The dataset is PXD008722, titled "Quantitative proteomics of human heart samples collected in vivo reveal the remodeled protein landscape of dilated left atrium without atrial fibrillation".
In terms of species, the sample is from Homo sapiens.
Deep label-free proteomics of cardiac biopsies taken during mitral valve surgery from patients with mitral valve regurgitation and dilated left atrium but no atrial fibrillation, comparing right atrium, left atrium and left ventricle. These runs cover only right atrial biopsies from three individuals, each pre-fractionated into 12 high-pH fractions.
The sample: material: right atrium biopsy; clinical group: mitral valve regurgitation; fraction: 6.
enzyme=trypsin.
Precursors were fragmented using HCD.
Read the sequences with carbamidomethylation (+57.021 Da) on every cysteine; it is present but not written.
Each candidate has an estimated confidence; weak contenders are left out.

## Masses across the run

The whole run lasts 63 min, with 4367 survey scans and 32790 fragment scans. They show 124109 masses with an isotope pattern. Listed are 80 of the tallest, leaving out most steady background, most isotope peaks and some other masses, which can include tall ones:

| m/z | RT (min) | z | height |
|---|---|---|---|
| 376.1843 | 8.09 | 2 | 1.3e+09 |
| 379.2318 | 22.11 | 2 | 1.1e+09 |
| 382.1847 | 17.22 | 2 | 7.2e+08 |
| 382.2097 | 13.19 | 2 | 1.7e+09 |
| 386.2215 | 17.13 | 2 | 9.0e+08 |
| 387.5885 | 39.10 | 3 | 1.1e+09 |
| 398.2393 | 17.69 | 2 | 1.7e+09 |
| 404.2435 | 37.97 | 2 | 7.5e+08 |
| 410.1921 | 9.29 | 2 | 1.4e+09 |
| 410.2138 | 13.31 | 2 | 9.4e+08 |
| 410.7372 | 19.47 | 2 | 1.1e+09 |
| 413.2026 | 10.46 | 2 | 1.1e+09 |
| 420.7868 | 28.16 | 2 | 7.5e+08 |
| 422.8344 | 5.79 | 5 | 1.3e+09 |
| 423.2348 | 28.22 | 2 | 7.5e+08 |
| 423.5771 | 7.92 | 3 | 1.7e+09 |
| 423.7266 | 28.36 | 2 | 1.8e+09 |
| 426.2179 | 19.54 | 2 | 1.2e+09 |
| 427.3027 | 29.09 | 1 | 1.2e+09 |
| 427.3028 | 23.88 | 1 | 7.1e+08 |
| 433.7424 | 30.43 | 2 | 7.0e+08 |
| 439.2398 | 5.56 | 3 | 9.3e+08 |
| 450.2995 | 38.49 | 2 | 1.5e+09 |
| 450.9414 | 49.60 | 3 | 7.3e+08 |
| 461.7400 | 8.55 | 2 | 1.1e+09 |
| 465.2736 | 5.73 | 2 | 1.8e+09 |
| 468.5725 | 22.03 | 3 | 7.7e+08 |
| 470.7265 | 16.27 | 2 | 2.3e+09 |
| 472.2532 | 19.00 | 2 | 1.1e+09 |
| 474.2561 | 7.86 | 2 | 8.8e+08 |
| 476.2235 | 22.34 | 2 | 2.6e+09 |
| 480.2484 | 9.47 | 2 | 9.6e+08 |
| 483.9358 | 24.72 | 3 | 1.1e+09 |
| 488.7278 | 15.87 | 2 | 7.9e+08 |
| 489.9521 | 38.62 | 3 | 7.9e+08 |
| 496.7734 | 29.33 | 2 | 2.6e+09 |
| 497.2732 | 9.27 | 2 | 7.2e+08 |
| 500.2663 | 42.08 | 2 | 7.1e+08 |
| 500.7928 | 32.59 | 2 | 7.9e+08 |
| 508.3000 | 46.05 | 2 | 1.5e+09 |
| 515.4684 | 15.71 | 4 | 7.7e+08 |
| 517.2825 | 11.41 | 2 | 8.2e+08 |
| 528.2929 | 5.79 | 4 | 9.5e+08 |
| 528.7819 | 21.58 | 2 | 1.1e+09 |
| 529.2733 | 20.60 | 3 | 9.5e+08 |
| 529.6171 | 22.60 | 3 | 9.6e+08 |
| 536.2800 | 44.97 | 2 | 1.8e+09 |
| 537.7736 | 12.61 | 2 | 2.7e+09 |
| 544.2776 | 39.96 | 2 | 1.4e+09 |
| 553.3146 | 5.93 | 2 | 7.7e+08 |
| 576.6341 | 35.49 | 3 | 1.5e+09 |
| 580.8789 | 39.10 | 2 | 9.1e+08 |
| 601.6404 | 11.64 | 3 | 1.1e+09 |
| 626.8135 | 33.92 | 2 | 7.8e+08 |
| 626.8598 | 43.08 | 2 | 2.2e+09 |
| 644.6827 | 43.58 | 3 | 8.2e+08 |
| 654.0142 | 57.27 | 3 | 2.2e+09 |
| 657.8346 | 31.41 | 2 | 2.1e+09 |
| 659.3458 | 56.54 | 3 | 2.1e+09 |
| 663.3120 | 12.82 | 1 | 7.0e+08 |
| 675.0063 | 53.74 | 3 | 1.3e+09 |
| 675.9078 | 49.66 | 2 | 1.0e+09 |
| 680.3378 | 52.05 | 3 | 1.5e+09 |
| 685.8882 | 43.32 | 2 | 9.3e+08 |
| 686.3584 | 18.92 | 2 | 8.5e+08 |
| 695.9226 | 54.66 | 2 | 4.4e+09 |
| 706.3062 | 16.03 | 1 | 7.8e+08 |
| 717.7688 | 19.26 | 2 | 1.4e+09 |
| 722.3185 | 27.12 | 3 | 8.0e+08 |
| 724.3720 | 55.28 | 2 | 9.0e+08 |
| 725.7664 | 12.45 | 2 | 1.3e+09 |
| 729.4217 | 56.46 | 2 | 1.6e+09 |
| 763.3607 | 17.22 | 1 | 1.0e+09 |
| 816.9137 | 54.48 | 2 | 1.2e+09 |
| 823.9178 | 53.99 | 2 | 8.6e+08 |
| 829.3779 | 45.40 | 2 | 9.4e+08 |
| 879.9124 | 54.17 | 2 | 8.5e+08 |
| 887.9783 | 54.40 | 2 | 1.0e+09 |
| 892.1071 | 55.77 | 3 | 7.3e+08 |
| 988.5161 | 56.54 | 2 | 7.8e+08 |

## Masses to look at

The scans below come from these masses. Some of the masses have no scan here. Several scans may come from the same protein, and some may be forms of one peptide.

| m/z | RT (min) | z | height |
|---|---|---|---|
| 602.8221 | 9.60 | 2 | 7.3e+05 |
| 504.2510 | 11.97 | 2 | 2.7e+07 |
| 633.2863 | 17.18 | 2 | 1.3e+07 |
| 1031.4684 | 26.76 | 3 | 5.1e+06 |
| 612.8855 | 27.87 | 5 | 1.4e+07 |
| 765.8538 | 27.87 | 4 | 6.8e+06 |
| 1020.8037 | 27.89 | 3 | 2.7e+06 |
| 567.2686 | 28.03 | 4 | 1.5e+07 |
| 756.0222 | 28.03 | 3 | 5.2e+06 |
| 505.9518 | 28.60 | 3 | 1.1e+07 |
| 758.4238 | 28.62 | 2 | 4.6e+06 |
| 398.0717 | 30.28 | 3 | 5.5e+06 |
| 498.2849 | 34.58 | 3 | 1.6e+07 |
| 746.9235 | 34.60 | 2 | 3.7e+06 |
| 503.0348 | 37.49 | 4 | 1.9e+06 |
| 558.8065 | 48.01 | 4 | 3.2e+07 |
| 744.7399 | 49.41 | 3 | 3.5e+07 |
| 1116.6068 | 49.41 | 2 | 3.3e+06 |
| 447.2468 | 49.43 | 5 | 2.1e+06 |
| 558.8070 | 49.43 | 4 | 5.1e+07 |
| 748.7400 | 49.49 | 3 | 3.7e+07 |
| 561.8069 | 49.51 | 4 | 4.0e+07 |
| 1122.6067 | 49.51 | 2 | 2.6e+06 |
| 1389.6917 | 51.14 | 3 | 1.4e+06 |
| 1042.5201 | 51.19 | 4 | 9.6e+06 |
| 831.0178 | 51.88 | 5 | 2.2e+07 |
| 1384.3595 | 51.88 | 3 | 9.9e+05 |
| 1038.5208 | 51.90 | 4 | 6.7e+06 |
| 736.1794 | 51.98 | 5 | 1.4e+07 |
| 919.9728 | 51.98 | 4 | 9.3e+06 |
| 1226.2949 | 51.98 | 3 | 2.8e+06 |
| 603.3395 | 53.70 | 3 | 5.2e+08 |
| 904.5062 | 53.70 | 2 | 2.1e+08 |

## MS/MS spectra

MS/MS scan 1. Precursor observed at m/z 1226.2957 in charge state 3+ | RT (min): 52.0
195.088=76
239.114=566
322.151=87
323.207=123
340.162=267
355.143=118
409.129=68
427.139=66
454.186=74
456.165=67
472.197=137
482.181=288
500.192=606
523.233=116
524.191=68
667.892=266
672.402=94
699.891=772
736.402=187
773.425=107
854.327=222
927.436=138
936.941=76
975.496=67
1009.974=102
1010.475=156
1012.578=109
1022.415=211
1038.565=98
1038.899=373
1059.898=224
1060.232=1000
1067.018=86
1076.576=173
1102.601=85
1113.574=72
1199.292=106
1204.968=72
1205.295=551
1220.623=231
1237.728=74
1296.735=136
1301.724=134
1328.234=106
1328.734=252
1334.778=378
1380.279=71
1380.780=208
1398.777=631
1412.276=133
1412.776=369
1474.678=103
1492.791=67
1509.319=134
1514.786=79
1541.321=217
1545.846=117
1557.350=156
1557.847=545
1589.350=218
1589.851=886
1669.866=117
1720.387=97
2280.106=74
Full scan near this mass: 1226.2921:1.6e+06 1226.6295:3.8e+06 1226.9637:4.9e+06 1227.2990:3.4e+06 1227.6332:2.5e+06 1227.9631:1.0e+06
Sequence: THTCPPCPAPELLGGPSVFLFPPKPKDTLM[Oxidation]ISR
Match confidence: 90%
Protein: Immunoglobulin gamma-1 heavy chain (P0DOX5) (or a close relative)
Fragment matches: 239.114 -> b(2), 322.151 -> b(3)-H2O, 323.207 -> int. PPK, 340.162 -> b(3), 355.143 -> int. CPP, 472.197 -> a(4), 482.181 -> b(4)-H2O, 500.192 -> b(4), 523.233 -> int. PPCPA, 667.892 -> y(12)-CH4SO++, 672.402 -> y(6)-CH4SO, 699.891 -> y(12)++, 736.402 -> y(6), 773.425 -> y(13)++, 854.327 -> b(7), 927.436 -> b(18)-H2O++, 1009.974 -> b(19)++, 1010.475 -> b(19)++ isotope, 1012.578 -> y(9)-CH4SO, 1022.415 -> b(9), 1076.576 -> y(9), 1204.968 -> precursor-CH4SO+++, 1220.623 -> precursor-NH3+++, 1237.728 -> y(11)-CH4SO, 1301.724 -> y(11), 1328.234 -> y(24)++, 1328.734 -> y(24)++ isotope, 1334.778 -> y(12)-CH4SO, 1380.279 -> y(26)-CH4SO++, 1380.780 -> y(26)-CH4SO++ isotope, 1398.777 -> y(12), 1412.276 -> y(26)++, 1412.776 -> y(26)++ isotope, 1474.678 -> b(13), 1545.846 -> y(13), 1557.350 -> y(29)-CH4SO++, 1557.847 -> y(29)-CH4SO++ isotope, 1589.350 -> y(29)++

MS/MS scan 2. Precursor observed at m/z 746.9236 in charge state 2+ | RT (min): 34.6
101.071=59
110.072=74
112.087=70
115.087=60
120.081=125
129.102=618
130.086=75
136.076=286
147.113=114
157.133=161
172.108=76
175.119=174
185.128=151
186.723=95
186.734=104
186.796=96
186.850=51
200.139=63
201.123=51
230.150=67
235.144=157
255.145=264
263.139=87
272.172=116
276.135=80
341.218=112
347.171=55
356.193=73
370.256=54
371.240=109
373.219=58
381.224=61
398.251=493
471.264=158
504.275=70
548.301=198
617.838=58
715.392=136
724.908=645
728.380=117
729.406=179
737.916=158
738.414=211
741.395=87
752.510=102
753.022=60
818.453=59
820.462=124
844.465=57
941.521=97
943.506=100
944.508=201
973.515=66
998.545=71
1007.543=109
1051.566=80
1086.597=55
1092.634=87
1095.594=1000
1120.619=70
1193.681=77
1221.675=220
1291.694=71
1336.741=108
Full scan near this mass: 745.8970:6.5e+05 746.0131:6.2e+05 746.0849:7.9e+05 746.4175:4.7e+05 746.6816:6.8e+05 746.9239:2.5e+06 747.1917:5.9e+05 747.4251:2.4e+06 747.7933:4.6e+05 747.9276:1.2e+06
Sequence: ALGRPGPPFNITPR
Match confidence: 99%
Protein: Dysferlin (DYSF, O75923)
Fragment matches: 112.087 -> R-NH3 immonium, 120.081 -> F immonium, 157.133 -> a(2), 175.119 -> y(1), 185.128 -> b(2), 255.145 -> y(2)-NH3, 272.172 -> y(2), 356.193 -> y(3)-NH3, 370.256 -> a(4), 373.219 -> y(3), 381.224 -> b(4)-NH3, 398.251 -> b(4), 471.264 -> y(8)++, 504.275 -> b(10)++, 548.301 -> y(10)++, 617.838 -> y(11)-NH3++, 729.406 -> b(8)-NH3, 737.916 -> precursor-H2O++, 738.414 -> precursor-NH3++, 844.465 -> y(7), 941.521 -> y(8), 998.545 -> y(9), 1007.543 -> b(10), 1092.634 -> a(11), 1095.594 -> y(10), 1120.619 -> b(11), 1193.681 -> a(12), 1221.675 -> b(12), 1291.694 -> y(12)-NH3

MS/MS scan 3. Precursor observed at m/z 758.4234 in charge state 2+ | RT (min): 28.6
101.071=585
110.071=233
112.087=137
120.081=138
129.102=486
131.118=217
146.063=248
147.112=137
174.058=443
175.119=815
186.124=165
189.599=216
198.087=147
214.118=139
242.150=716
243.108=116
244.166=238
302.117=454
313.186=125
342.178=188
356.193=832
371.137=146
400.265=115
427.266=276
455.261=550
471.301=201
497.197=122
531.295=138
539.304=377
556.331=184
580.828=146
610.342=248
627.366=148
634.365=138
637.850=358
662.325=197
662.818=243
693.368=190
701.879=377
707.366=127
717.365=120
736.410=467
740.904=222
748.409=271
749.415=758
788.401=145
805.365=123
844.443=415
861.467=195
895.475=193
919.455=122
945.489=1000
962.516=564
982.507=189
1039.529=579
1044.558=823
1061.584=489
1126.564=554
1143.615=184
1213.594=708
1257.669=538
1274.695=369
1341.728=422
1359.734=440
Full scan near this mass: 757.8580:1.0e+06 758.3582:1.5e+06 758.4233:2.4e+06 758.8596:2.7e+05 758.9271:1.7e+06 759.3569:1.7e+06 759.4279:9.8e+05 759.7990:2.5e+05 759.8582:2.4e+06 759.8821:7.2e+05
Sequence: IQNVVTSFAPQRR
Match confidence: 99%
Protein: Laminin subunit beta-2 (LAMB2, P55268)
Fragment matches: 101.071 -> Q immonium, 112.087 -> R-NH3 immonium, 120.081 -> F immonium, 175.119 -> y(1), 186.124 -> int. NV-CO, 214.118 -> int. NV, 242.150 -> b(2), 243.108 -> int. QN, 313.186 -> int. NVV, 342.178 -> int. QNV, 356.193 -> b(3), 427.266 -> a(4), 455.261 -> b(4), 531.295 -> y(9)++, 539.304 -> y(4)-NH3, 556.331 -> y(4), 580.828 -> y(10)++, 610.342 -> y(5)-NH3, 627.366 -> y(5), 637.850 -> y(11)++, 693.368 -> y(12)-NH3++, 701.879 -> y(12)++, 749.415 -> precursor-H2O++, 844.443 -> y(7)-NH3, 861.467 -> y(7), 945.489 -> y(8)-NH3, 962.516 -> y(8), 1044.558 -> y(9)-NH3, 1061.584 -> y(9), 1143.615 -> y(10)-NH3, 1257.669 -> y(11)-NH3, 1274.695 -> y(11), 1341.728 -> b(12)

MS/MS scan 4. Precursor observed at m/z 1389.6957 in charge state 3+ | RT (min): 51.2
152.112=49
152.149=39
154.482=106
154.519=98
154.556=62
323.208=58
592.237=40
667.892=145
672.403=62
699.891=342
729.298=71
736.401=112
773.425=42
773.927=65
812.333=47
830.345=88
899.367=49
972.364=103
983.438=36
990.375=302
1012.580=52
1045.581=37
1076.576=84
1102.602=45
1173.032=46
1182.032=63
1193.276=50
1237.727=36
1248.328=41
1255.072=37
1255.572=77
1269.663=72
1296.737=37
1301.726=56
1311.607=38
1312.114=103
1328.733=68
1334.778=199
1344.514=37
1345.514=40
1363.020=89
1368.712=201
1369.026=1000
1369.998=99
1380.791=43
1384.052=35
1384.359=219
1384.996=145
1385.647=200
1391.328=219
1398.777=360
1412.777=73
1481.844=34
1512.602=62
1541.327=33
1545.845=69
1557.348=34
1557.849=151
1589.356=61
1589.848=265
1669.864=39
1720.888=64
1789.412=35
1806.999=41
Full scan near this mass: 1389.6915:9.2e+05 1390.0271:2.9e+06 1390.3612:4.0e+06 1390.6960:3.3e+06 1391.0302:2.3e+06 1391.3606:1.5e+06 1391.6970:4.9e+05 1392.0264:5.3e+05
Compared with scan 1, this peptide measures about 490.20 Da heavier. Shared peaks include that scan's y(6), y(9), y(11), y(12), y(12)++, y(13), y(13)++ and y(29)++. Moved by the same mass: scan 1's b(2) to 729.298 (b(6) here), b(3) to 830.345 (b(7) here), b(4) to 990.375 (b(8) here), b(7) to 1344.514 (b(11) here), b(9) to 1512.602 (b(13) here).
Sequence: SCDKTHTCPPCPAPELLGGPSVFLFPPKPKDTLM[Oxidation]ISR
Match confidence: 90%
Protein: Immunoglobulin gamma-1 heavy chain (P0DOX5) (or a close relative)
Fragment matches: 323.208 -> int. PPK, 592.237 -> b(5), 667.892 -> y(12)-CH4SO++, 672.403 -> y(6)-CH4SO, 699.891 -> y(12)++, 729.298 -> b(6), 736.401 -> y(6), 773.425 -> y(13)++, 773.927 -> y(13)++ isotope, 812.333 -> b(7)-H2O, 830.345 -> b(7), 972.364 -> b(8)-H2O, 990.375 -> b(8), 1012.580 -> y(9)-CH4SO, 1076.576 -> y(9), 1237.727 -> y(11)-CH4SO, 1255.072 -> b(23)++, 1255.572 -> b(23)++ isotope, 1301.726 -> y(11), 1311.607 -> b(24)++, 1312.114 -> b(24)++ isotope, 1334.778 -> y(12)-CH4SO, 1344.514 -> b(11), 1345.514 -> b(11) isotope, 1398.777 -> y(12), 1481.844 -> y(13)-CH4SO, 1512.602 -> b(13), 1545.845 -> y(13), 1557.348 -> y(29)-CH4SO++, 1589.356 -> y(29)++

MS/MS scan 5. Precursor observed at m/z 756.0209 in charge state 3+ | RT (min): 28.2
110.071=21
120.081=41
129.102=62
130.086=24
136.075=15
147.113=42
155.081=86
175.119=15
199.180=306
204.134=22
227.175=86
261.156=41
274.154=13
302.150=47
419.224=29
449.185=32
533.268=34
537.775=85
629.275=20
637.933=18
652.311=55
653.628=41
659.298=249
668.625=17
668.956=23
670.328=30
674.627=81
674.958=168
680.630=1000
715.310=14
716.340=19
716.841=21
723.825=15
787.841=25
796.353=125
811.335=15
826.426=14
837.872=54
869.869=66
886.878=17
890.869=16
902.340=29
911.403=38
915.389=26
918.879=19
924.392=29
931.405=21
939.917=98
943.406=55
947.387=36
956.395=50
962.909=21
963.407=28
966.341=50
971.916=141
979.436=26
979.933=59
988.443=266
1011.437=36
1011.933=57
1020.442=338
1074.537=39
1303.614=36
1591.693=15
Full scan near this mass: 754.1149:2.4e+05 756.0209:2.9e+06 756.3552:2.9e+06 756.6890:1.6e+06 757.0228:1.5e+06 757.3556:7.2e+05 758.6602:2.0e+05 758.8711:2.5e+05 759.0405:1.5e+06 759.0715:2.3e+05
Sequence: IIPGFM[Oxidation]CQGGDFTRHNGTGGK
Match confidence: 99%
Protein: Peptidyl-prolyl cis-trans isomerase A (PPIA, P62937)
Fragment matches: 110.071 -> H immonium, 120.081 -> F immonium, 129.102 -> y(1)-H2O, 130.086 -> y(1)-NH3, 147.113 -> y(1), 199.180 -> a(2), 204.134 -> y(2), 227.175 -> b(2), 261.156 -> y(3), 302.150 -> int. PGF, 419.224 -> y(5), 449.185 -> int. PGFM[Oxidation], 533.268 -> y(6), 537.775 -> y(10)++, 652.311 -> y(13)++, 670.328 -> y(7), 680.630 -> y(19)+++, 716.340 -> y(14)++, 716.841 -> y(14)++ isotope, 787.841 -> y(15)-NH3++, 796.353 -> y(15)++, 826.426 -> y(8), 837.872 -> y(16)-CH4SO++, 869.869 -> y(16)++, 911.403 -> y(17)-CH4SO++, 939.917 -> y(18)-CH4SO++, 943.406 -> y(17)++, 962.909 -> y(18)-H2O++, 963.407 -> y(18)-NH3++, 971.916 -> y(18)++, 988.443 -> y(19)-CH4SO++, 1011.437 -> y(19)-H2O++, 1011.933 -> y(19)-NH3++, 1020.442 -> y(19)++, 1074.537 -> y(10), 1303.614 -> y(13), 1591.693 -> y(15)

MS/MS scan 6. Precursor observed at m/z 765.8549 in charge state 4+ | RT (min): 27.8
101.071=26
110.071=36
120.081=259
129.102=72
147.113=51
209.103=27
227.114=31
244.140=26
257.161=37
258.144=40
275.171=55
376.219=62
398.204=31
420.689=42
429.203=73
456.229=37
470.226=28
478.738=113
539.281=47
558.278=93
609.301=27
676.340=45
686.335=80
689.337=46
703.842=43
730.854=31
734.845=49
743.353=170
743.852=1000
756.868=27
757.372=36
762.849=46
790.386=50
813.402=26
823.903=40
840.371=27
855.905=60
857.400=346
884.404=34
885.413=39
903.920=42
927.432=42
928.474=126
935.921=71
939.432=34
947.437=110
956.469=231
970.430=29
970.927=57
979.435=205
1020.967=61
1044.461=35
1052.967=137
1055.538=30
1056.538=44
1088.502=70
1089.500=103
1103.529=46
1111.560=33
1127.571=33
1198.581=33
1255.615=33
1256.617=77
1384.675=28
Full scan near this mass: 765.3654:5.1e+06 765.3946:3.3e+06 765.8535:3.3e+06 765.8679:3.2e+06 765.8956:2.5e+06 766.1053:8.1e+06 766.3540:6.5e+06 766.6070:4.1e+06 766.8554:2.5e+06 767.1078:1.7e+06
Sequence: SRWQQGNVFSCSVM[Oxidation]HEALHNHYTQK
Match confidence: 99%
Protein: Immunoglobulin gamma-1 heavy chain (P0DOX5) (or a close relative)
Fragment matches: 101.071 -> Q immonium, 110.071 -> H immonium, 120.081 -> F immonium, 129.102 -> y(1)-H2O, 147.113 -> y(1), 227.114 -> b(2)-NH3, 244.140 -> b(2), 257.161 -> y(2)-H2O, 258.144 -> y(2)-NH3, 275.171 -> y(2), 376.219 -> y(3), 420.689 -> b(7)-NH3++, 429.203 -> b(7)++, 470.226 -> b(8)-NH3++, 478.738 -> b(8)++, 539.281 -> y(4), 558.278 -> b(4), 676.340 -> y(5), 686.335 -> b(5), 689.337 -> y(11)++, 730.854 -> y(12)-CH4SO++, 743.353 -> b(6), 762.849 -> y(12)++, 790.386 -> y(6), 823.903 -> y(14)-CH4SO++, 840.371 -> b(7)-NH3, 855.905 -> y(14)++, 857.400 -> b(7), 903.920 -> y(15)-CH4SO++, 927.432 -> y(7), 928.474 -> a(8), 935.921 -> y(15)++, 939.432 -> b(8)-NH3, 947.437 -> y(16)-CH4SO++, 956.469 -> b(8), 970.430 -> y(16)-H2O++, 970.927 -> y(16)-NH3++, 979.435 -> y(16)++, 1020.967 -> y(17)-CH4SO++, 1044.461 -> y(17)-NH3++, 1052.967 -> y(17)++, 1103.529 -> b(9), 1111.560 -> y(9)

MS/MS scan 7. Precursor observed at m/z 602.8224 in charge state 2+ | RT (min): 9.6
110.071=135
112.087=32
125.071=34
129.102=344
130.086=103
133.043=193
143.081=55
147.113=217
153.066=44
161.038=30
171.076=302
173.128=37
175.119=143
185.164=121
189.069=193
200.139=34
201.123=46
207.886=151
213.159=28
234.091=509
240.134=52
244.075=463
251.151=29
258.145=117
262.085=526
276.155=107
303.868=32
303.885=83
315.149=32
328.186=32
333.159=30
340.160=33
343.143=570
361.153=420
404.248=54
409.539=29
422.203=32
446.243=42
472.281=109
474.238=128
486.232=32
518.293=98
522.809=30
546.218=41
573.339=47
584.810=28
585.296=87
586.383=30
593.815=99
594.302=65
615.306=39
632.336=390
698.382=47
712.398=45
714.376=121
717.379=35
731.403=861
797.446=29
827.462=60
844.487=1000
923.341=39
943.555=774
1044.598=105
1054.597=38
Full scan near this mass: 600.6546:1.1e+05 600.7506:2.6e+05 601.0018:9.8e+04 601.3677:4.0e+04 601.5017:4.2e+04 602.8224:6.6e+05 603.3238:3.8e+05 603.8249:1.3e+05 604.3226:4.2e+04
Sequence: CTVIVNNKEK
Match confidence: 99%
Protein: Platelet endothelial cell adhesion molecule (PECAM1, P16284)
Fragment matches: 129.102 -> y(1)-H2O, 130.086 -> y(1)-NH3, 133.043 -> a(1), 147.113 -> y(1), 173.128 -> int. TV-CO, 185.164 -> int. VI-CO, 201.123 -> int. TV, 213.159 -> int. VI, 234.091 -> a(2), 244.075 -> b(2)-H2O, 258.145 -> y(2)-H2O, 262.085 -> b(2), 276.155 -> y(2), 333.159 -> a(3), 343.143 -> b(3)-H2O, 361.153 -> b(3), 404.248 -> y(3), 446.243 -> a(4), 472.281 -> y(8)++, 474.238 -> b(4), 486.232 -> int. NNKE, 518.293 -> y(4), 522.809 -> y(9)++, 593.815 -> precursor-H2O++, 594.302 -> precursor-NH3++, 615.306 -> y(5)-NH3, 632.336 -> y(5), 714.376 -> y(6)-NH3, 731.403 -> y(6), 827.462 -> y(7)-NH3, 844.487 -> y(7), 943.555 -> y(8), 1044.598 -> y(9)

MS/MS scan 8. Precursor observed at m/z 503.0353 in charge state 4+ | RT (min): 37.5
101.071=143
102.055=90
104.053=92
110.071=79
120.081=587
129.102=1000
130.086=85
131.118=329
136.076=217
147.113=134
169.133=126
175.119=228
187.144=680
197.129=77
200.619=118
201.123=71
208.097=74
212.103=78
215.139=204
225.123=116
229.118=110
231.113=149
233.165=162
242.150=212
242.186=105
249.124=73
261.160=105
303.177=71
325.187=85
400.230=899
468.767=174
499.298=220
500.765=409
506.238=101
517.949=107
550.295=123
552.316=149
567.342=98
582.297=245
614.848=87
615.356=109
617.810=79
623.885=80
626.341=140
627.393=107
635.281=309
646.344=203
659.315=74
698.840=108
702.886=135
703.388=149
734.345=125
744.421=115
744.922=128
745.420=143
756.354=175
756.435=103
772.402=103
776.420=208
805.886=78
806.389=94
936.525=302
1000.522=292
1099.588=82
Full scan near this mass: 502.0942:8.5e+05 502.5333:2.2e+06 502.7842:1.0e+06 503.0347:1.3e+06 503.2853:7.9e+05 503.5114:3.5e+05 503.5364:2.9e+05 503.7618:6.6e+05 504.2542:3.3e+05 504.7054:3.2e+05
Sequence: LQTIFLKYPM[Oxidation]EKVPGAR with an M+2 precursor
Match confidence: 95%
Protein: Dysferlin (DYSF, O75923)
Fragment matches: 101.071 -> Q immonium, 102.055 -> E immonium, 104.053 -> M immonium, 120.081 -> F immonium, 136.076 -> Y immonium, 169.133 -> int. VP-CO, 175.119 -> y(1), 187.144 -> int. TI-CO, 197.129 -> int. VP, 200.619 -> y(4)++, 215.139 -> int. TI, 225.123 -> b(2)-NH3, 233.165 -> int. IF-CO, 242.150 -> b(2), 242.186 -> int. LK, 261.160 -> int. IF, 303.177 -> y(3), 325.187 -> b(3)-H2O, 400.230 -> y(4), 468.767 -> y(9)-CH4SO++, 499.298 -> y(5), 500.765 -> y(9)++, 517.949 -> y(13)+++, 550.295 -> y(10)-CH4SO++, 552.316 -> int. FLKY, 582.297 -> y(10)++, 626.341 -> b(10)++, 627.393 -> y(6), 646.344 -> y(11)++, 702.886 -> y(12)++, 703.388 -> y(12)++ isotope, 744.421 -> y(13)-CH4SO++, 744.922 -> y(13)-CH4SO++ isotope, 745.420 -> y(13)-CH4SO++ 2nd isotope, 756.435 -> y(7), 776.420 -> y(13)++, 936.525 -> y(9)-CH4SO, 1000.522 -> y(9), 1099.588 -> y(10)-CH4SO

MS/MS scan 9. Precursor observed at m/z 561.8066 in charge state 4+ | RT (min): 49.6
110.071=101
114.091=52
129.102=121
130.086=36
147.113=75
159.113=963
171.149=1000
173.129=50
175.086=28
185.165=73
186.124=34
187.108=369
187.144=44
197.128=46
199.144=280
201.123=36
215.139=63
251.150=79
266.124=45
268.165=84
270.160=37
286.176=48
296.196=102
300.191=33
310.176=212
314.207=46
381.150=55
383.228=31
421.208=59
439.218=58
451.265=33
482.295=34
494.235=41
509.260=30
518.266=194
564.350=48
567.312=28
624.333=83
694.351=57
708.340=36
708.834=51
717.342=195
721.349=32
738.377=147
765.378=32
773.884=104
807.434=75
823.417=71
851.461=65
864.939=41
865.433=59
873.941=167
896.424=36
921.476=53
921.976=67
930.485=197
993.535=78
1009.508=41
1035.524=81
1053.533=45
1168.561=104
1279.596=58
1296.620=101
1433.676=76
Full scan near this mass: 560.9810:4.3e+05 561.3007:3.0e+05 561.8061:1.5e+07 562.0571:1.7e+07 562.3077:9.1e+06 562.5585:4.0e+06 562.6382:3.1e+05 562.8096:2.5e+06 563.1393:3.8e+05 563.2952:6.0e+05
Sequence: VVSVLTVLHQDW[Oxidation]LNGKEYK
Match confidence: 90%
Protein: Immunoglobulin gamma-1 heavy chain (P0DOX5) (or a close relative)
Fragment matches: 110.071 -> H immonium, 129.102 -> y(1)-H2O, 130.086 -> y(1)-NH3, 147.113 -> y(1), 159.113 -> int. VS-CO, 171.149 -> a(2), 173.129 -> int. TV-CO, 186.124 -> int. GK, 187.108 -> int. VS, 187.144 -> int. LT-CO, 197.128 -> int. LT-H2O, 199.144 -> b(2), 201.123 -> int. TV, 215.139 -> int. LT, 251.150 -> int. LH, 266.124 -> int. HQ, 268.165 -> b(3)-H2O, 286.176 -> b(3), 296.196 -> int. VLT-H2O, 300.191 -> int. SVL, 310.176 -> y(2), 314.207 -> int. VLT, 381.150 -> int. HQD, 421.208 -> y(3)-H2O, 439.218 -> y(3), 451.265 -> int. TVLH, 494.235 -> int. LHQD, 518.266 -> y(8)-H2O++, 567.312 -> y(4), 624.333 -> y(5), 708.340 -> y(11)-H2O++, 708.834 -> y(11)-NH3++, 717.342 -> y(11)++, 721.349 -> y(6)-NH3, 738.377 -> y(6), 765.378 -> y(12)-NH3++, 773.884 -> y(12)++, 823.417 -> y(13)++, 851.461 -> y(7), 864.939 -> y(14)-H2O++, 865.433 -> y(14)-NH3++, 873.941 -> y(14)++, 921.476 -> y(15)-H2O++, 921.976 -> y(15)-NH3++, 930.485 -> y(15)++, 1035.524 -> y(8)-H2O, 1053.533 -> y(8), 1168.561 -> y(9), 1279.596 -> y(10)-NH3, 1296.620 -> y(10), 1433.676 -> y(11)

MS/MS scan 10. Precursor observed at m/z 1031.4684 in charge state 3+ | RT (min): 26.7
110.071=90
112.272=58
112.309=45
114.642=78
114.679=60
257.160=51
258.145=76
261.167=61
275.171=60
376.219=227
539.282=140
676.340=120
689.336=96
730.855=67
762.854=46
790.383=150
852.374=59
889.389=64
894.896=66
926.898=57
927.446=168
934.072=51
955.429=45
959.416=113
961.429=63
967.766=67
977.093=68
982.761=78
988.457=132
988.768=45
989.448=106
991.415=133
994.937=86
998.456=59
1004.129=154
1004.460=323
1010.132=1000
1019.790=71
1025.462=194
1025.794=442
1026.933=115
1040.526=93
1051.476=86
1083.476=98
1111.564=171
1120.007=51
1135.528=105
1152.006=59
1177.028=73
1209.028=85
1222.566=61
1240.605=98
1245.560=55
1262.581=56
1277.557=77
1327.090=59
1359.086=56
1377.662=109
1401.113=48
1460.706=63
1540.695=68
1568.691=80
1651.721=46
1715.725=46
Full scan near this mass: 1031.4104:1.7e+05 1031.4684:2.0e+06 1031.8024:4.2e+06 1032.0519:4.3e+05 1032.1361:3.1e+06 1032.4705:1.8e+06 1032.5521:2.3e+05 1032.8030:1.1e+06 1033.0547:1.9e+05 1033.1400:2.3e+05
Relative to scan 6, this peptide measures about 31.99 Da heavier. Shared peaks include that scan's y(3), y(4), y(5), y(6), y(7), y(9), y(11)++ and y(12)++. Shifted by that mass: that scan's b(7) to 889.389, b(8) to 988.457, b(9) to 1135.528.
Sequence: SRW[Dioxidation]QQGNVFSCSVM[Oxidation]HEALHNHYTQK
Match confidence: 80%
Protein: Immunoglobulin gamma-1 heavy chain (P0DOX5) (or a close relative), if the peptide is right
Fragment matches: 110.071 -> H immonium, 257.160 -> y(2)-H2O, 258.145 -> y(2)-NH3, 275.171 -> y(2), 376.219 -> y(3), 539.282 -> y(4), 676.340 -> y(5), 689.336 -> y(11)++, 730.855 -> y(12)-CH4SO++, 762.854 -> y(12)++, 790.383 -> y(6), 889.389 -> b(7), 926.898 -> b(15)++, 927.446 -> y(7), 988.457 -> b(8), 991.415 -> b(16)++, 1010.132 -> precursor-CH4SO+++, 1025.462 -> precursor-H2O+++, 1025.794 -> precursor-NH3+++, 1026.933 -> b(17)++, 1040.526 -> y(8), 1083.476 -> b(18)++, 1111.564 -> y(9), 1135.528 -> b(9), 1152.006 -> b(19)++, 1209.028 -> b(20)++, 1222.566 -> b(10), 1240.605 -> y(10), 1277.557 -> b(21)++, 1359.086 -> b(22)++, 1377.662 -> y(11), 1460.706 -> y(12)-CH4SO, 1540.695 -> a(13), 1568.691 -> b(13), 1651.721 -> b(14)-CH4SO, 1715.725 -> b(14)

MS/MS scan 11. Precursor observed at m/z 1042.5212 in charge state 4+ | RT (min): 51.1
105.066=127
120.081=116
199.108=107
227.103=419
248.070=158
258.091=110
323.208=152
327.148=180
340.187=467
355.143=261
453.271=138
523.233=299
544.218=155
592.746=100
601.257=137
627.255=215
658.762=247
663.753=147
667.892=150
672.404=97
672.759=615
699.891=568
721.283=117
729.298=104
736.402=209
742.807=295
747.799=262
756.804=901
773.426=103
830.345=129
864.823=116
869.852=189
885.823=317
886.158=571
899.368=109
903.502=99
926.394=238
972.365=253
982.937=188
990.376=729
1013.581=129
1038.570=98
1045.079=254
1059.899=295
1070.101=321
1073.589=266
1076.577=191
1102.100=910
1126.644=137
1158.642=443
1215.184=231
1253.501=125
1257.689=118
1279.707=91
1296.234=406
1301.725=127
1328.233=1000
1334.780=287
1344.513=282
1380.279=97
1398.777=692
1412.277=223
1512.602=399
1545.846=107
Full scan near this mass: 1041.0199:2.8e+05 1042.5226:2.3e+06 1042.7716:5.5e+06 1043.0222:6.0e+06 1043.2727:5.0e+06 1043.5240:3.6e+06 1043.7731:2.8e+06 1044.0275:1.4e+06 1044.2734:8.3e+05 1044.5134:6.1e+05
The same neutral mass as scan 4, in a different charge state and at about the same time. The peaks in common include scan 4's b(13), y(6), y(9), y(11), y(12), y(12)++, y(13) and y(13)++.
Sequence: SCDKTHTCPPCPAPELLGGPSVFLFPPKPKDTLM[Oxidation]ISR
Match confidence: 99%
Protein: Immunoglobulin gamma-1 heavy chain (P0DOX5) (or a close relative)
Fragment matches: 120.081 -> F immonium, 199.108 -> int. PE-CO, 227.103 -> int. PE, 248.070 -> b(2), 258.091 -> int. CP, 323.208 -> int. PPK, 340.187 -> int. PEL, 355.143 -> int. CPP, 453.271 -> int. PELL, 523.233 -> int. PPCPA, 544.218 -> b(9)++, 592.746 -> b(10)++, 663.753 -> b(11)-H2O++, 667.892 -> y(12)-CH4SO++, 672.404 -> y(6)-CH4SO, 672.759 -> b(11)++, 699.891 -> y(12)++, 721.283 -> b(12)++, 729.298 -> b(6), 736.402 -> y(6), 747.799 -> b(13)-H2O++, 756.804 -> b(13)++, 773.426 -> y(13)++, 830.345 -> b(7), 869.852 -> b(15)++, 885.823 -> y(24)+++, 886.158 -> y(24)+++ isotope, 903.502 -> y(15)++, 926.394 -> b(16)++, 972.365 -> b(8)-H2O, 982.937 -> b(17)++, 990.376 -> b(8), 1045.079 -> y(18)++, 1059.899 -> y(29)+++, 1070.101 -> y(20)-CH4SO++, 1073.589 -> y(19)++, 1076.577 -> y(9), 1102.100 -> y(20)++, 1126.644 -> y(21)-CH4SO++, 1158.642 -> y(21)++, 1215.184 -> y(22)++, 1279.707 -> y(23)++, 1296.234 -> y(24)-CH4SO++, 1301.725 -> y(11), 1328.233 -> y(24)++, 1334.780 -> y(12)-CH4SO, 1344.513 -> b(11), 1380.279 -> y(26)-CH4SO++, 1398.777 -> y(12), 1412.277 -> y(26)++, 1512.602 -> b(13), 1545.846 -> y(13)

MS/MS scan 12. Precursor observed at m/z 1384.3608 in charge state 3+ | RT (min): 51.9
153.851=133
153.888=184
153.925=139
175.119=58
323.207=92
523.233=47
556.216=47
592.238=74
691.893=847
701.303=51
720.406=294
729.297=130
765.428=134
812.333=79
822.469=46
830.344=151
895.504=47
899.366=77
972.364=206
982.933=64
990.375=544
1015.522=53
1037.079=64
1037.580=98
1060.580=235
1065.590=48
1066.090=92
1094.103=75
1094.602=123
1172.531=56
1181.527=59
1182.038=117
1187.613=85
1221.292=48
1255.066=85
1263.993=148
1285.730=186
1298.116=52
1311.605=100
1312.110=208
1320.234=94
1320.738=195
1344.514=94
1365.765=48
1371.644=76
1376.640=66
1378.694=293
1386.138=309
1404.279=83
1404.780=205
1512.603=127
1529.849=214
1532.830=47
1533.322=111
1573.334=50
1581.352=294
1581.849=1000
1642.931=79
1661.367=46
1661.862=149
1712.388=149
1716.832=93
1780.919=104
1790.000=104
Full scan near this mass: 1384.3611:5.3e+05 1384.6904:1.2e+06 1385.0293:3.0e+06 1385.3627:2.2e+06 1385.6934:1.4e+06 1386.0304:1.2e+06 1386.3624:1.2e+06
Compared with scan 11, this peptide measures about 16.00 Da lighter. The peaks in common include that scan's b(6), b(7), b(8), b(11), b(13) and b(17)++. Shifted by that mass, divided by the ion's charge: that scan's y(6) to 720.406, y(9) to 1060.580, y(11) to 1285.730, y(12)++ to 691.893, y(13) to 1529.849.
Sequence: SCDKTHTCPPCPAPELLGGPSVFLFPPKPKDTLMISR
Match confidence: 99%
Protein: Immunoglobulin gamma-1 heavy chain (P0DOX5) (or a close relative)
Fragment matches: 175.119 -> y(1), 323.207 -> int. PPK, 523.233 -> int. PPCPA, 592.238 -> b(5), 691.893 -> y(12)++, 701.303 -> a(6), 720.406 -> y(6), 729.297 -> b(6), 765.428 -> y(13)++, 812.333 -> b(7)-H2O, 830.344 -> b(7), 895.504 -> y(15)++, 972.364 -> b(8)-H2O, 982.933 -> b(17)++, 990.375 -> b(8), 1037.079 -> y(18)++, 1037.580 -> y(18)++ isotope, 1060.580 -> y(9), 1065.590 -> y(19)++, 1066.090 -> y(19)++ isotope, 1094.103 -> y(20)++, 1094.602 -> y(20)++ isotope, 1172.531 -> b(22)-H2O++, 1181.527 -> b(22)++, 1182.038 -> b(22)++ isotope, 1255.066 -> b(23)++, 1285.730 -> y(11), 1311.605 -> b(24)++, 1312.110 -> b(24)++ isotope, 1320.234 -> y(24)++, 1320.738 -> y(24)++ isotope, 1344.514 -> b(11), 1365.765 -> y(12)-NH3, 1376.640 -> b(25)-NH3++, 1404.279 -> y(26)++, 1404.780 -> y(26)++ isotope, 1512.603 -> b(13), 1529.849 -> y(13), 1532.830 -> y(28)++, 1533.322 -> y(28)++ isotope, 1581.352 -> y(29)++, 1581.849 -> y(29)++ isotope, 1642.931 -> y(14), 1661.367 -> y(30)++, 1661.862 -> y(30)++ isotope, 1790.000 -> y(15)

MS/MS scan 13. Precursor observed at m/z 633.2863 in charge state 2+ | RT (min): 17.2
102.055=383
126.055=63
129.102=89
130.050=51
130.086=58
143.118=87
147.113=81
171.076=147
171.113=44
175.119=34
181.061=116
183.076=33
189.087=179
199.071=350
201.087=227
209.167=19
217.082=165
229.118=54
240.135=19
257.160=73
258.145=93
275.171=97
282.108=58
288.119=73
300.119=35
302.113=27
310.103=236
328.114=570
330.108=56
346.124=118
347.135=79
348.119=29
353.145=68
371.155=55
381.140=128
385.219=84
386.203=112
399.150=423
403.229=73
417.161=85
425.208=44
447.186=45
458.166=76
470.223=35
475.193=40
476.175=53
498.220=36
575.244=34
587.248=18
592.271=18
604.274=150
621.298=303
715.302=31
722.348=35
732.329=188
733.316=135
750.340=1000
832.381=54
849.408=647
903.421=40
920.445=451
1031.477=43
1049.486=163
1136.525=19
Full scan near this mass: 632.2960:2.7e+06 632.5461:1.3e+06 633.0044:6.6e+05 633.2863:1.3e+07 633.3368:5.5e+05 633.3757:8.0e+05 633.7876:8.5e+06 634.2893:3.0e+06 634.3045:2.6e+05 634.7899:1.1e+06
Sequence: no reliable match

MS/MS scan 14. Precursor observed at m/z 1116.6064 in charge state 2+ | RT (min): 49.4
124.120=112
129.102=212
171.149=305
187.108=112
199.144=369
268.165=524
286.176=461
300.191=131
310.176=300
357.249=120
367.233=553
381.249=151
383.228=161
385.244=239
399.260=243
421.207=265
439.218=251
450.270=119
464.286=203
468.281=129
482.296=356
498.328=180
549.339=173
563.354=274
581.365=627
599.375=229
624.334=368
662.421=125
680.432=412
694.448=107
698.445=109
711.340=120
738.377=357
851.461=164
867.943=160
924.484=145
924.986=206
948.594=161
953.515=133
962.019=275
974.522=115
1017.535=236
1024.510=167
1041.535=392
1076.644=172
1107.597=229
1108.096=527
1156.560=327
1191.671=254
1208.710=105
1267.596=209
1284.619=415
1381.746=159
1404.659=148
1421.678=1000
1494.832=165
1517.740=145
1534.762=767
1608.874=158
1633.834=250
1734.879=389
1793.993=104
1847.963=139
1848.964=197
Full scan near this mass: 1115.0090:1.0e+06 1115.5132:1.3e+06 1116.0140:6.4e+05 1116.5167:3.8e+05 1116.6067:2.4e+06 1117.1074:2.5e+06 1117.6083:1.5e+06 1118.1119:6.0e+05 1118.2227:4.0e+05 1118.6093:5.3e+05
Relative to scan 9, the neutral mass is about 12.00 Da lighter. The peaks in common include scan 9's b(2), b(3), y(2), y(3), y(5), y(6) and y(7). Shifted by that mass, divided by the ion's charge: scan 9's y(8) to 1041.535, y(9) to 1156.560, y(10) to 1284.619, y(11) to 1421.678, y(11)++ to 711.340.
Sequence: VVSVLTVLHQDW[Trp->Kynurenin]LNGKEYK
Match confidence: 90%
Protein: Immunoglobulin gamma-1 heavy chain (P0DOX5) (or a close relative)
Fragment matches: 129.102 -> y(1)-H2O, 171.149 -> a(2), 187.108 -> int. VS, 199.144 -> b(2), 268.165 -> b(3)-H2O, 286.176 -> b(3), 300.191 -> int. SVL, 310.176 -> y(2), 357.249 -> a(4), 367.233 -> b(4)-H2O, 385.244 -> b(4), 399.260 -> int. VSVL, 421.207 -> y(3)-H2O, 439.218 -> y(3), 498.328 -> b(5), 581.365 -> b(6)-H2O, 599.375 -> b(6), 624.334 -> y(5), 680.432 -> b(7)-H2O, 698.445 -> b(7), 711.340 -> y(11)++, 738.377 -> y(6), 851.461 -> y(7), 867.943 -> y(14)++, 924.484 -> y(15)++, 924.986 -> y(15)++ isotope, 948.594 -> b(9), 962.019 -> b(17)++, 1017.535 -> y(17)++, 1024.510 -> y(8)-NH3, 1041.535 -> y(8), 1076.644 -> b(10), 1107.597 -> precursor-H2O++, 1108.096 -> precursor-NH3++, 1156.560 -> y(9), 1191.671 -> b(11), 1267.596 -> y(10)-NH3, 1284.619 -> y(10), 1381.746 -> b(12), 1404.659 -> y(11)-NH3, 1421.678 -> y(11), 1494.832 -> b(13), 1517.740 -> y(12)-NH3, 1534.762 -> y(12), 1608.874 -> b(14), 1633.834 -> y(13), 1734.879 -> y(14), 1793.993 -> b(16), 1847.963 -> y(15), 1848.964 -> y(15) isotope

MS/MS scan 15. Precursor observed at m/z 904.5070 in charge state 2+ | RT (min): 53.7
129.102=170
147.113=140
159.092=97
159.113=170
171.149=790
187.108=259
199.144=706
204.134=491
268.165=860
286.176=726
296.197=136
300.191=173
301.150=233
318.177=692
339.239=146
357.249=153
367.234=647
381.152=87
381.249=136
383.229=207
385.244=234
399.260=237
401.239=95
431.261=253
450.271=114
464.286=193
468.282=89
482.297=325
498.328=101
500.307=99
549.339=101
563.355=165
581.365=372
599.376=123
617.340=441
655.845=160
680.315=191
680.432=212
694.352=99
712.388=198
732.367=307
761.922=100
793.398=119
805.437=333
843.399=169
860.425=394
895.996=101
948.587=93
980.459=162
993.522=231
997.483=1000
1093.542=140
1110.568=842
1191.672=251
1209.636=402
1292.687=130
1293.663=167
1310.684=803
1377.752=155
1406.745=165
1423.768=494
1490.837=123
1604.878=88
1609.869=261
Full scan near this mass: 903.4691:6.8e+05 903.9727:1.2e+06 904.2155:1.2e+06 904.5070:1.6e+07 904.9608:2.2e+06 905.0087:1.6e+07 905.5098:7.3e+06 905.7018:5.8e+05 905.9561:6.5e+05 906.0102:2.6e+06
Against scan 14, the neutral mass is about 424.20 Da lighter. Recurring here: scan 14's b(2), b(3), b(4), b(5), b(6), b(9) and b(11). Moved by the same mass: that scan's y(8) to 617.340 (y(5) here), y(9) to 732.367 (y(6) here), y(10) to 860.425 (y(7) here), y(11) to 997.483 (y(8) here), y(12) to 1110.568 (y(9) here).
Sequence: VVSVLTVLHQDWLNGK
Match confidence: 99%
Protein: Immunoglobulin gamma-1 heavy chain (P0DOX5) (or a close relative)
Fragment matches: 129.102 -> y(1)-H2O, 147.113 -> y(1), 159.092 -> W immonium, 171.149 -> a(2), 187.108 -> y(2)-NH3, 199.144 -> b(2), 204.134 -> y(2), 268.165 -> b(3)-H2O, 286.176 -> b(3), 300.191 -> int. SVL, 301.150 -> y(3)-NH3, 318.177 -> y(3), 357.249 -> a(4), 367.234 -> b(4)-H2O, 381.152 -> int. HQD, 385.244 -> b(4), 399.260 -> int. VSVL, 401.239 -> int. SVLT, 431.261 -> y(4), 498.328 -> b(5), 581.365 -> b(6)-H2O, 599.376 -> b(6), 617.340 -> y(5), 655.845 -> y(11)++, 680.432 -> b(7)-H2O, 712.388 -> y(12)++, 732.367 -> y(6), 761.922 -> y(13)++, 805.437 -> y(14)++, 843.399 -> y(7)-NH3, 860.425 -> y(7), 895.996 -> precursor-NH3++, 948.587 -> b(9), 980.459 -> y(8)-NH3, 997.483 -> y(8), 1093.542 -> y(9)-NH3, 1110.568 -> y(9), 1191.672 -> b(11), 1209.636 -> y(10), 1293.663 -> y(11)-NH3, 1310.684 -> y(11), 1377.752 -> b(12), 1406.745 -> y(12)-NH3, 1423.768 -> y(12), 1490.837 -> b(13), 1604.878 -> b(14), 1609.869 -> y(14)

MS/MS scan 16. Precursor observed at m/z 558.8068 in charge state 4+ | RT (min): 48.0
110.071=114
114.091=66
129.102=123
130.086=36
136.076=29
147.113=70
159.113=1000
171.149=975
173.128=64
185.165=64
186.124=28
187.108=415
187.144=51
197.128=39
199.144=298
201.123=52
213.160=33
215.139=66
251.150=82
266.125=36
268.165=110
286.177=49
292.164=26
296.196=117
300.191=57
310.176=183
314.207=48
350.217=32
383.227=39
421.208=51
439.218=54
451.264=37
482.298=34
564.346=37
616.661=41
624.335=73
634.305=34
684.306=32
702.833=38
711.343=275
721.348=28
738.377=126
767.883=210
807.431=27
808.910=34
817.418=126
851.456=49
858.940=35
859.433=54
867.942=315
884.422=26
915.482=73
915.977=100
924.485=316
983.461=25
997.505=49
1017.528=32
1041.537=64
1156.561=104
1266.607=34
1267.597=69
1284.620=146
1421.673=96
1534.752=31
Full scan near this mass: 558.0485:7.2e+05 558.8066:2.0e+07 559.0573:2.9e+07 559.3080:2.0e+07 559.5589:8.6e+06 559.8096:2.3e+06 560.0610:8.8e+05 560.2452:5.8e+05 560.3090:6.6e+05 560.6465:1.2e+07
The same neutral mass as scan 14, at another charge. Recurring here: scan 14's y(9), y(10), y(11), y(11)++, y(12), y(14)++, y(15)++ and y(17)++.
Sequence: VVSVLTVLHQDW[Trp->Kynurenin]LNGKEYK
Match confidence: 90%
Protein: Immunoglobulin gamma-1 heavy chain (P0DOX5) (or a close relative)
Fragment matches: 110.071 -> H immonium, 129.102 -> y(1)-H2O, 130.086 -> y(1)-NH3, 136.076 -> Y immonium, 147.113 -> y(1), 159.113 -> int. VS-CO, 171.149 -> a(2), 173.128 -> int. TV-CO, 185.165 -> int. VL-CO, 186.124 -> int. GK, 187.108 -> int. VS, 187.144 -> int. LT-CO, 197.128 -> int. LT-H2O, 199.144 -> b(2), 201.123 -> int. TV, 213.160 -> int. VL, 215.139 -> int. LT, 251.150 -> int. LH, 266.125 -> int. HQ, 268.165 -> b(3)-H2O, 286.177 -> b(3), 292.164 -> y(2)-H2O, 296.196 -> int. VLT-H2O, 300.191 -> int. SVL, 310.176 -> y(2), 314.207 -> int. VLT, 350.217 -> int. VLH, 421.208 -> y(3)-H2O, 439.218 -> y(3), 451.264 -> int. TVLH, 616.661 -> y(15)+++, 624.335 -> y(5), 634.305 -> y(10)-NH3++, 702.833 -> y(11)-NH3++, 711.343 -> y(11)++, 721.348 -> y(6)-NH3, 738.377 -> y(6), 767.883 -> y(12)++, 808.910 -> y(13)-NH3++, 817.418 -> y(13)++, 851.456 -> y(7), 858.940 -> y(14)-H2O++, 859.433 -> y(14)-NH3++, 867.942 -> y(14)++, 915.482 -> y(15)-H2O++, 915.977 -> y(15)-NH3++, 924.485 -> y(15)++, 1017.528 -> y(17)++, 1041.537 -> y(8), 1156.561 -> y(9), 1266.607 -> y(10)-H2O, 1267.597 -> y(10)-NH3, 1284.620 -> y(10), 1421.673 -> y(11), 1534.752 -> y(12)

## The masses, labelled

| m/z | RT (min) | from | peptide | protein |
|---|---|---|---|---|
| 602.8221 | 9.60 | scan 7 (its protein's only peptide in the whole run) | CTVIVNNKEK | PECAM1 (rests on one peptide) |
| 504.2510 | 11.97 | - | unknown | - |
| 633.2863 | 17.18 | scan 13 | unknown | - |
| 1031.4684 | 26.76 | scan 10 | SRW[Dioxidation]QQGNVFSCSVM[Oxidation]HEALHNHYTQK (uncertain) | Immunoglobulin gamma-1 heavy chain (P0DOX5) (or a close relative), if the peptide is right |
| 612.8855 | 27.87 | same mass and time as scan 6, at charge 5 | SRWQQGNVFSCSVM[Oxidation]HEALHNHYTQK | Immunoglobulin gamma-1 heavy chain (P0DOX5) (or a close relative) |
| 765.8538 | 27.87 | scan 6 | SRWQQGNVFSCSVM[Oxidation]HEALHNHYTQK | Immunoglobulin gamma-1 heavy chain (P0DOX5) (or a close relative) |
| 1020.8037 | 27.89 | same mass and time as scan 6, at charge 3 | SRWQQGNVFSCSVM[Oxidation]HEALHNHYTQK | Immunoglobulin gamma-1 heavy chain (P0DOX5) (or a close relative) |
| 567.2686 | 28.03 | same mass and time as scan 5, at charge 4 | IIPGFM[Oxidation]CQGGDFTRHNGTGGK | PPIA |
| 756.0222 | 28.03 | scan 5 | IIPGFM[Oxidation]CQGGDFTRHNGTGGK | PPIA |
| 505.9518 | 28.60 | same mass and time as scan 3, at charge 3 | IQNVVTSFAPQRR | LAMB2 |
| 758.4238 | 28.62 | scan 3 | IQNVVTSFAPQRR | LAMB2 |
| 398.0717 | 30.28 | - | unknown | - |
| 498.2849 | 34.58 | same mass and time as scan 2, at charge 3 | ALGRPGPPFNITPR | DYSF |
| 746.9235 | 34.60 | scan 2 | ALGRPGPPFNITPR | DYSF |
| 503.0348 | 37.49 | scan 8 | LQTIFLKYPM[Oxidation]EKVPGAR with an M+2 precursor | DYSF |
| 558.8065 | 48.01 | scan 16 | VVSVLTVLHQDW[Trp->Kynurenin]LNGKEYK | Immunoglobulin gamma-1 heavy chain (P0DOX5) (or a close relative) |
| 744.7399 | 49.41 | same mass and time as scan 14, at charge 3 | VVSVLTVLHQDW[Trp->Kynurenin]LNGKEYK | Immunoglobulin gamma-1 heavy chain (P0DOX5) (or a close relative) |
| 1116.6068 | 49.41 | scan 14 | VVSVLTVLHQDW[Trp->Kynurenin]LNGKEYK | Immunoglobulin gamma-1 heavy chain (P0DOX5) (or a close relative) |
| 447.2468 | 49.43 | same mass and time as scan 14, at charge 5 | VVSVLTVLHQDW[Trp->Kynurenin]LNGKEYK | Immunoglobulin gamma-1 heavy chain (P0DOX5) (or a close relative) |
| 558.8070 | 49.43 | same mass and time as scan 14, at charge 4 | VVSVLTVLHQDW[Trp->Kynurenin]LNGKEYK | Immunoglobulin gamma-1 heavy chain (P0DOX5) (or a close relative) |
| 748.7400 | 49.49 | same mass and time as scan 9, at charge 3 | VVSVLTVLHQDW[Oxidation]LNGKEYK | Immunoglobulin gamma-1 heavy chain (P0DOX5) (or a close relative) |
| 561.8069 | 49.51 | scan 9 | VVSVLTVLHQDW[Oxidation]LNGKEYK | Immunoglobulin gamma-1 heavy chain (P0DOX5) (or a close relative) |
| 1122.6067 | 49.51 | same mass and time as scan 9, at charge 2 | VVSVLTVLHQDW[Oxidation]LNGKEYK | Immunoglobulin gamma-1 heavy chain (P0DOX5) (or a close relative) |
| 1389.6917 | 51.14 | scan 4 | SCDKTHTCPPCPAPELLGGPSVFLFPPKPKDTLM[Oxidation]ISR | Immunoglobulin gamma-1 heavy chain (P0DOX5) (or a close relative) |
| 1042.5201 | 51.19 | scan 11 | SCDKTHTCPPCPAPELLGGPSVFLFPPKPKDTLM[Oxidation]ISR | Immunoglobulin gamma-1 heavy chain (P0DOX5) (or a close relative) |
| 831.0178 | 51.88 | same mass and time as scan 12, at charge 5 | SCDKTHTCPPCPAPELLGGPSVFLFPPKPKDTLMISR | Immunoglobulin gamma-1 heavy chain (P0DOX5) (or a close relative) |
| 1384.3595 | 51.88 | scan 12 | SCDKTHTCPPCPAPELLGGPSVFLFPPKPKDTLMISR | Immunoglobulin gamma-1 heavy chain (P0DOX5) (or a close relative) |
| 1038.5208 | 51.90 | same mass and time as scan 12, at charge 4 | SCDKTHTCPPCPAPELLGGPSVFLFPPKPKDTLMISR | Immunoglobulin gamma-1 heavy chain (P0DOX5) (or a close relative) |
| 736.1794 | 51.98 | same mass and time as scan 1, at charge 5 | THTCPPCPAPELLGGPSVFLFPPKPKDTLM[Oxidation]ISR | Immunoglobulin gamma-1 heavy chain (P0DOX5) (or a close relative) |
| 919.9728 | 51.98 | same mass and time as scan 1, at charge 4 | THTCPPCPAPELLGGPSVFLFPPKPKDTLM[Oxidation]ISR | Immunoglobulin gamma-1 heavy chain (P0DOX5) (or a close relative) |
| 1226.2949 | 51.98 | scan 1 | THTCPPCPAPELLGGPSVFLFPPKPKDTLM[Oxidation]ISR | Immunoglobulin gamma-1 heavy chain (P0DOX5) (or a close relative) |
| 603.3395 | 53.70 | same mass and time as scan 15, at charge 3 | VVSVLTVLHQDWLNGK | Immunoglobulin gamma-1 heavy chain (P0DOX5) (or a close relative) |
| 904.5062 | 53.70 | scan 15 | VVSVLTVLHQDWLNGK | Immunoglobulin gamma-1 heavy chain (P0DOX5) (or a close relative) |

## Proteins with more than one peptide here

- Scans 1, 4, 6, 9, 11, 12, 14, 15 and 16: 5 peptides of Immunoglobulin gamma-1 heavy chain (P0DOX5). These scans cover residues 221-257, 304-322 and 417-441 of its 449 residues. Each could also come from a close relative. Scan 10 may belong here too.
- Scans 2 and 8: 2 peptides of Dysferlin (DYSF, O75923). These scans cover residues 831-847 and 1793-1806 of its 2080 residues.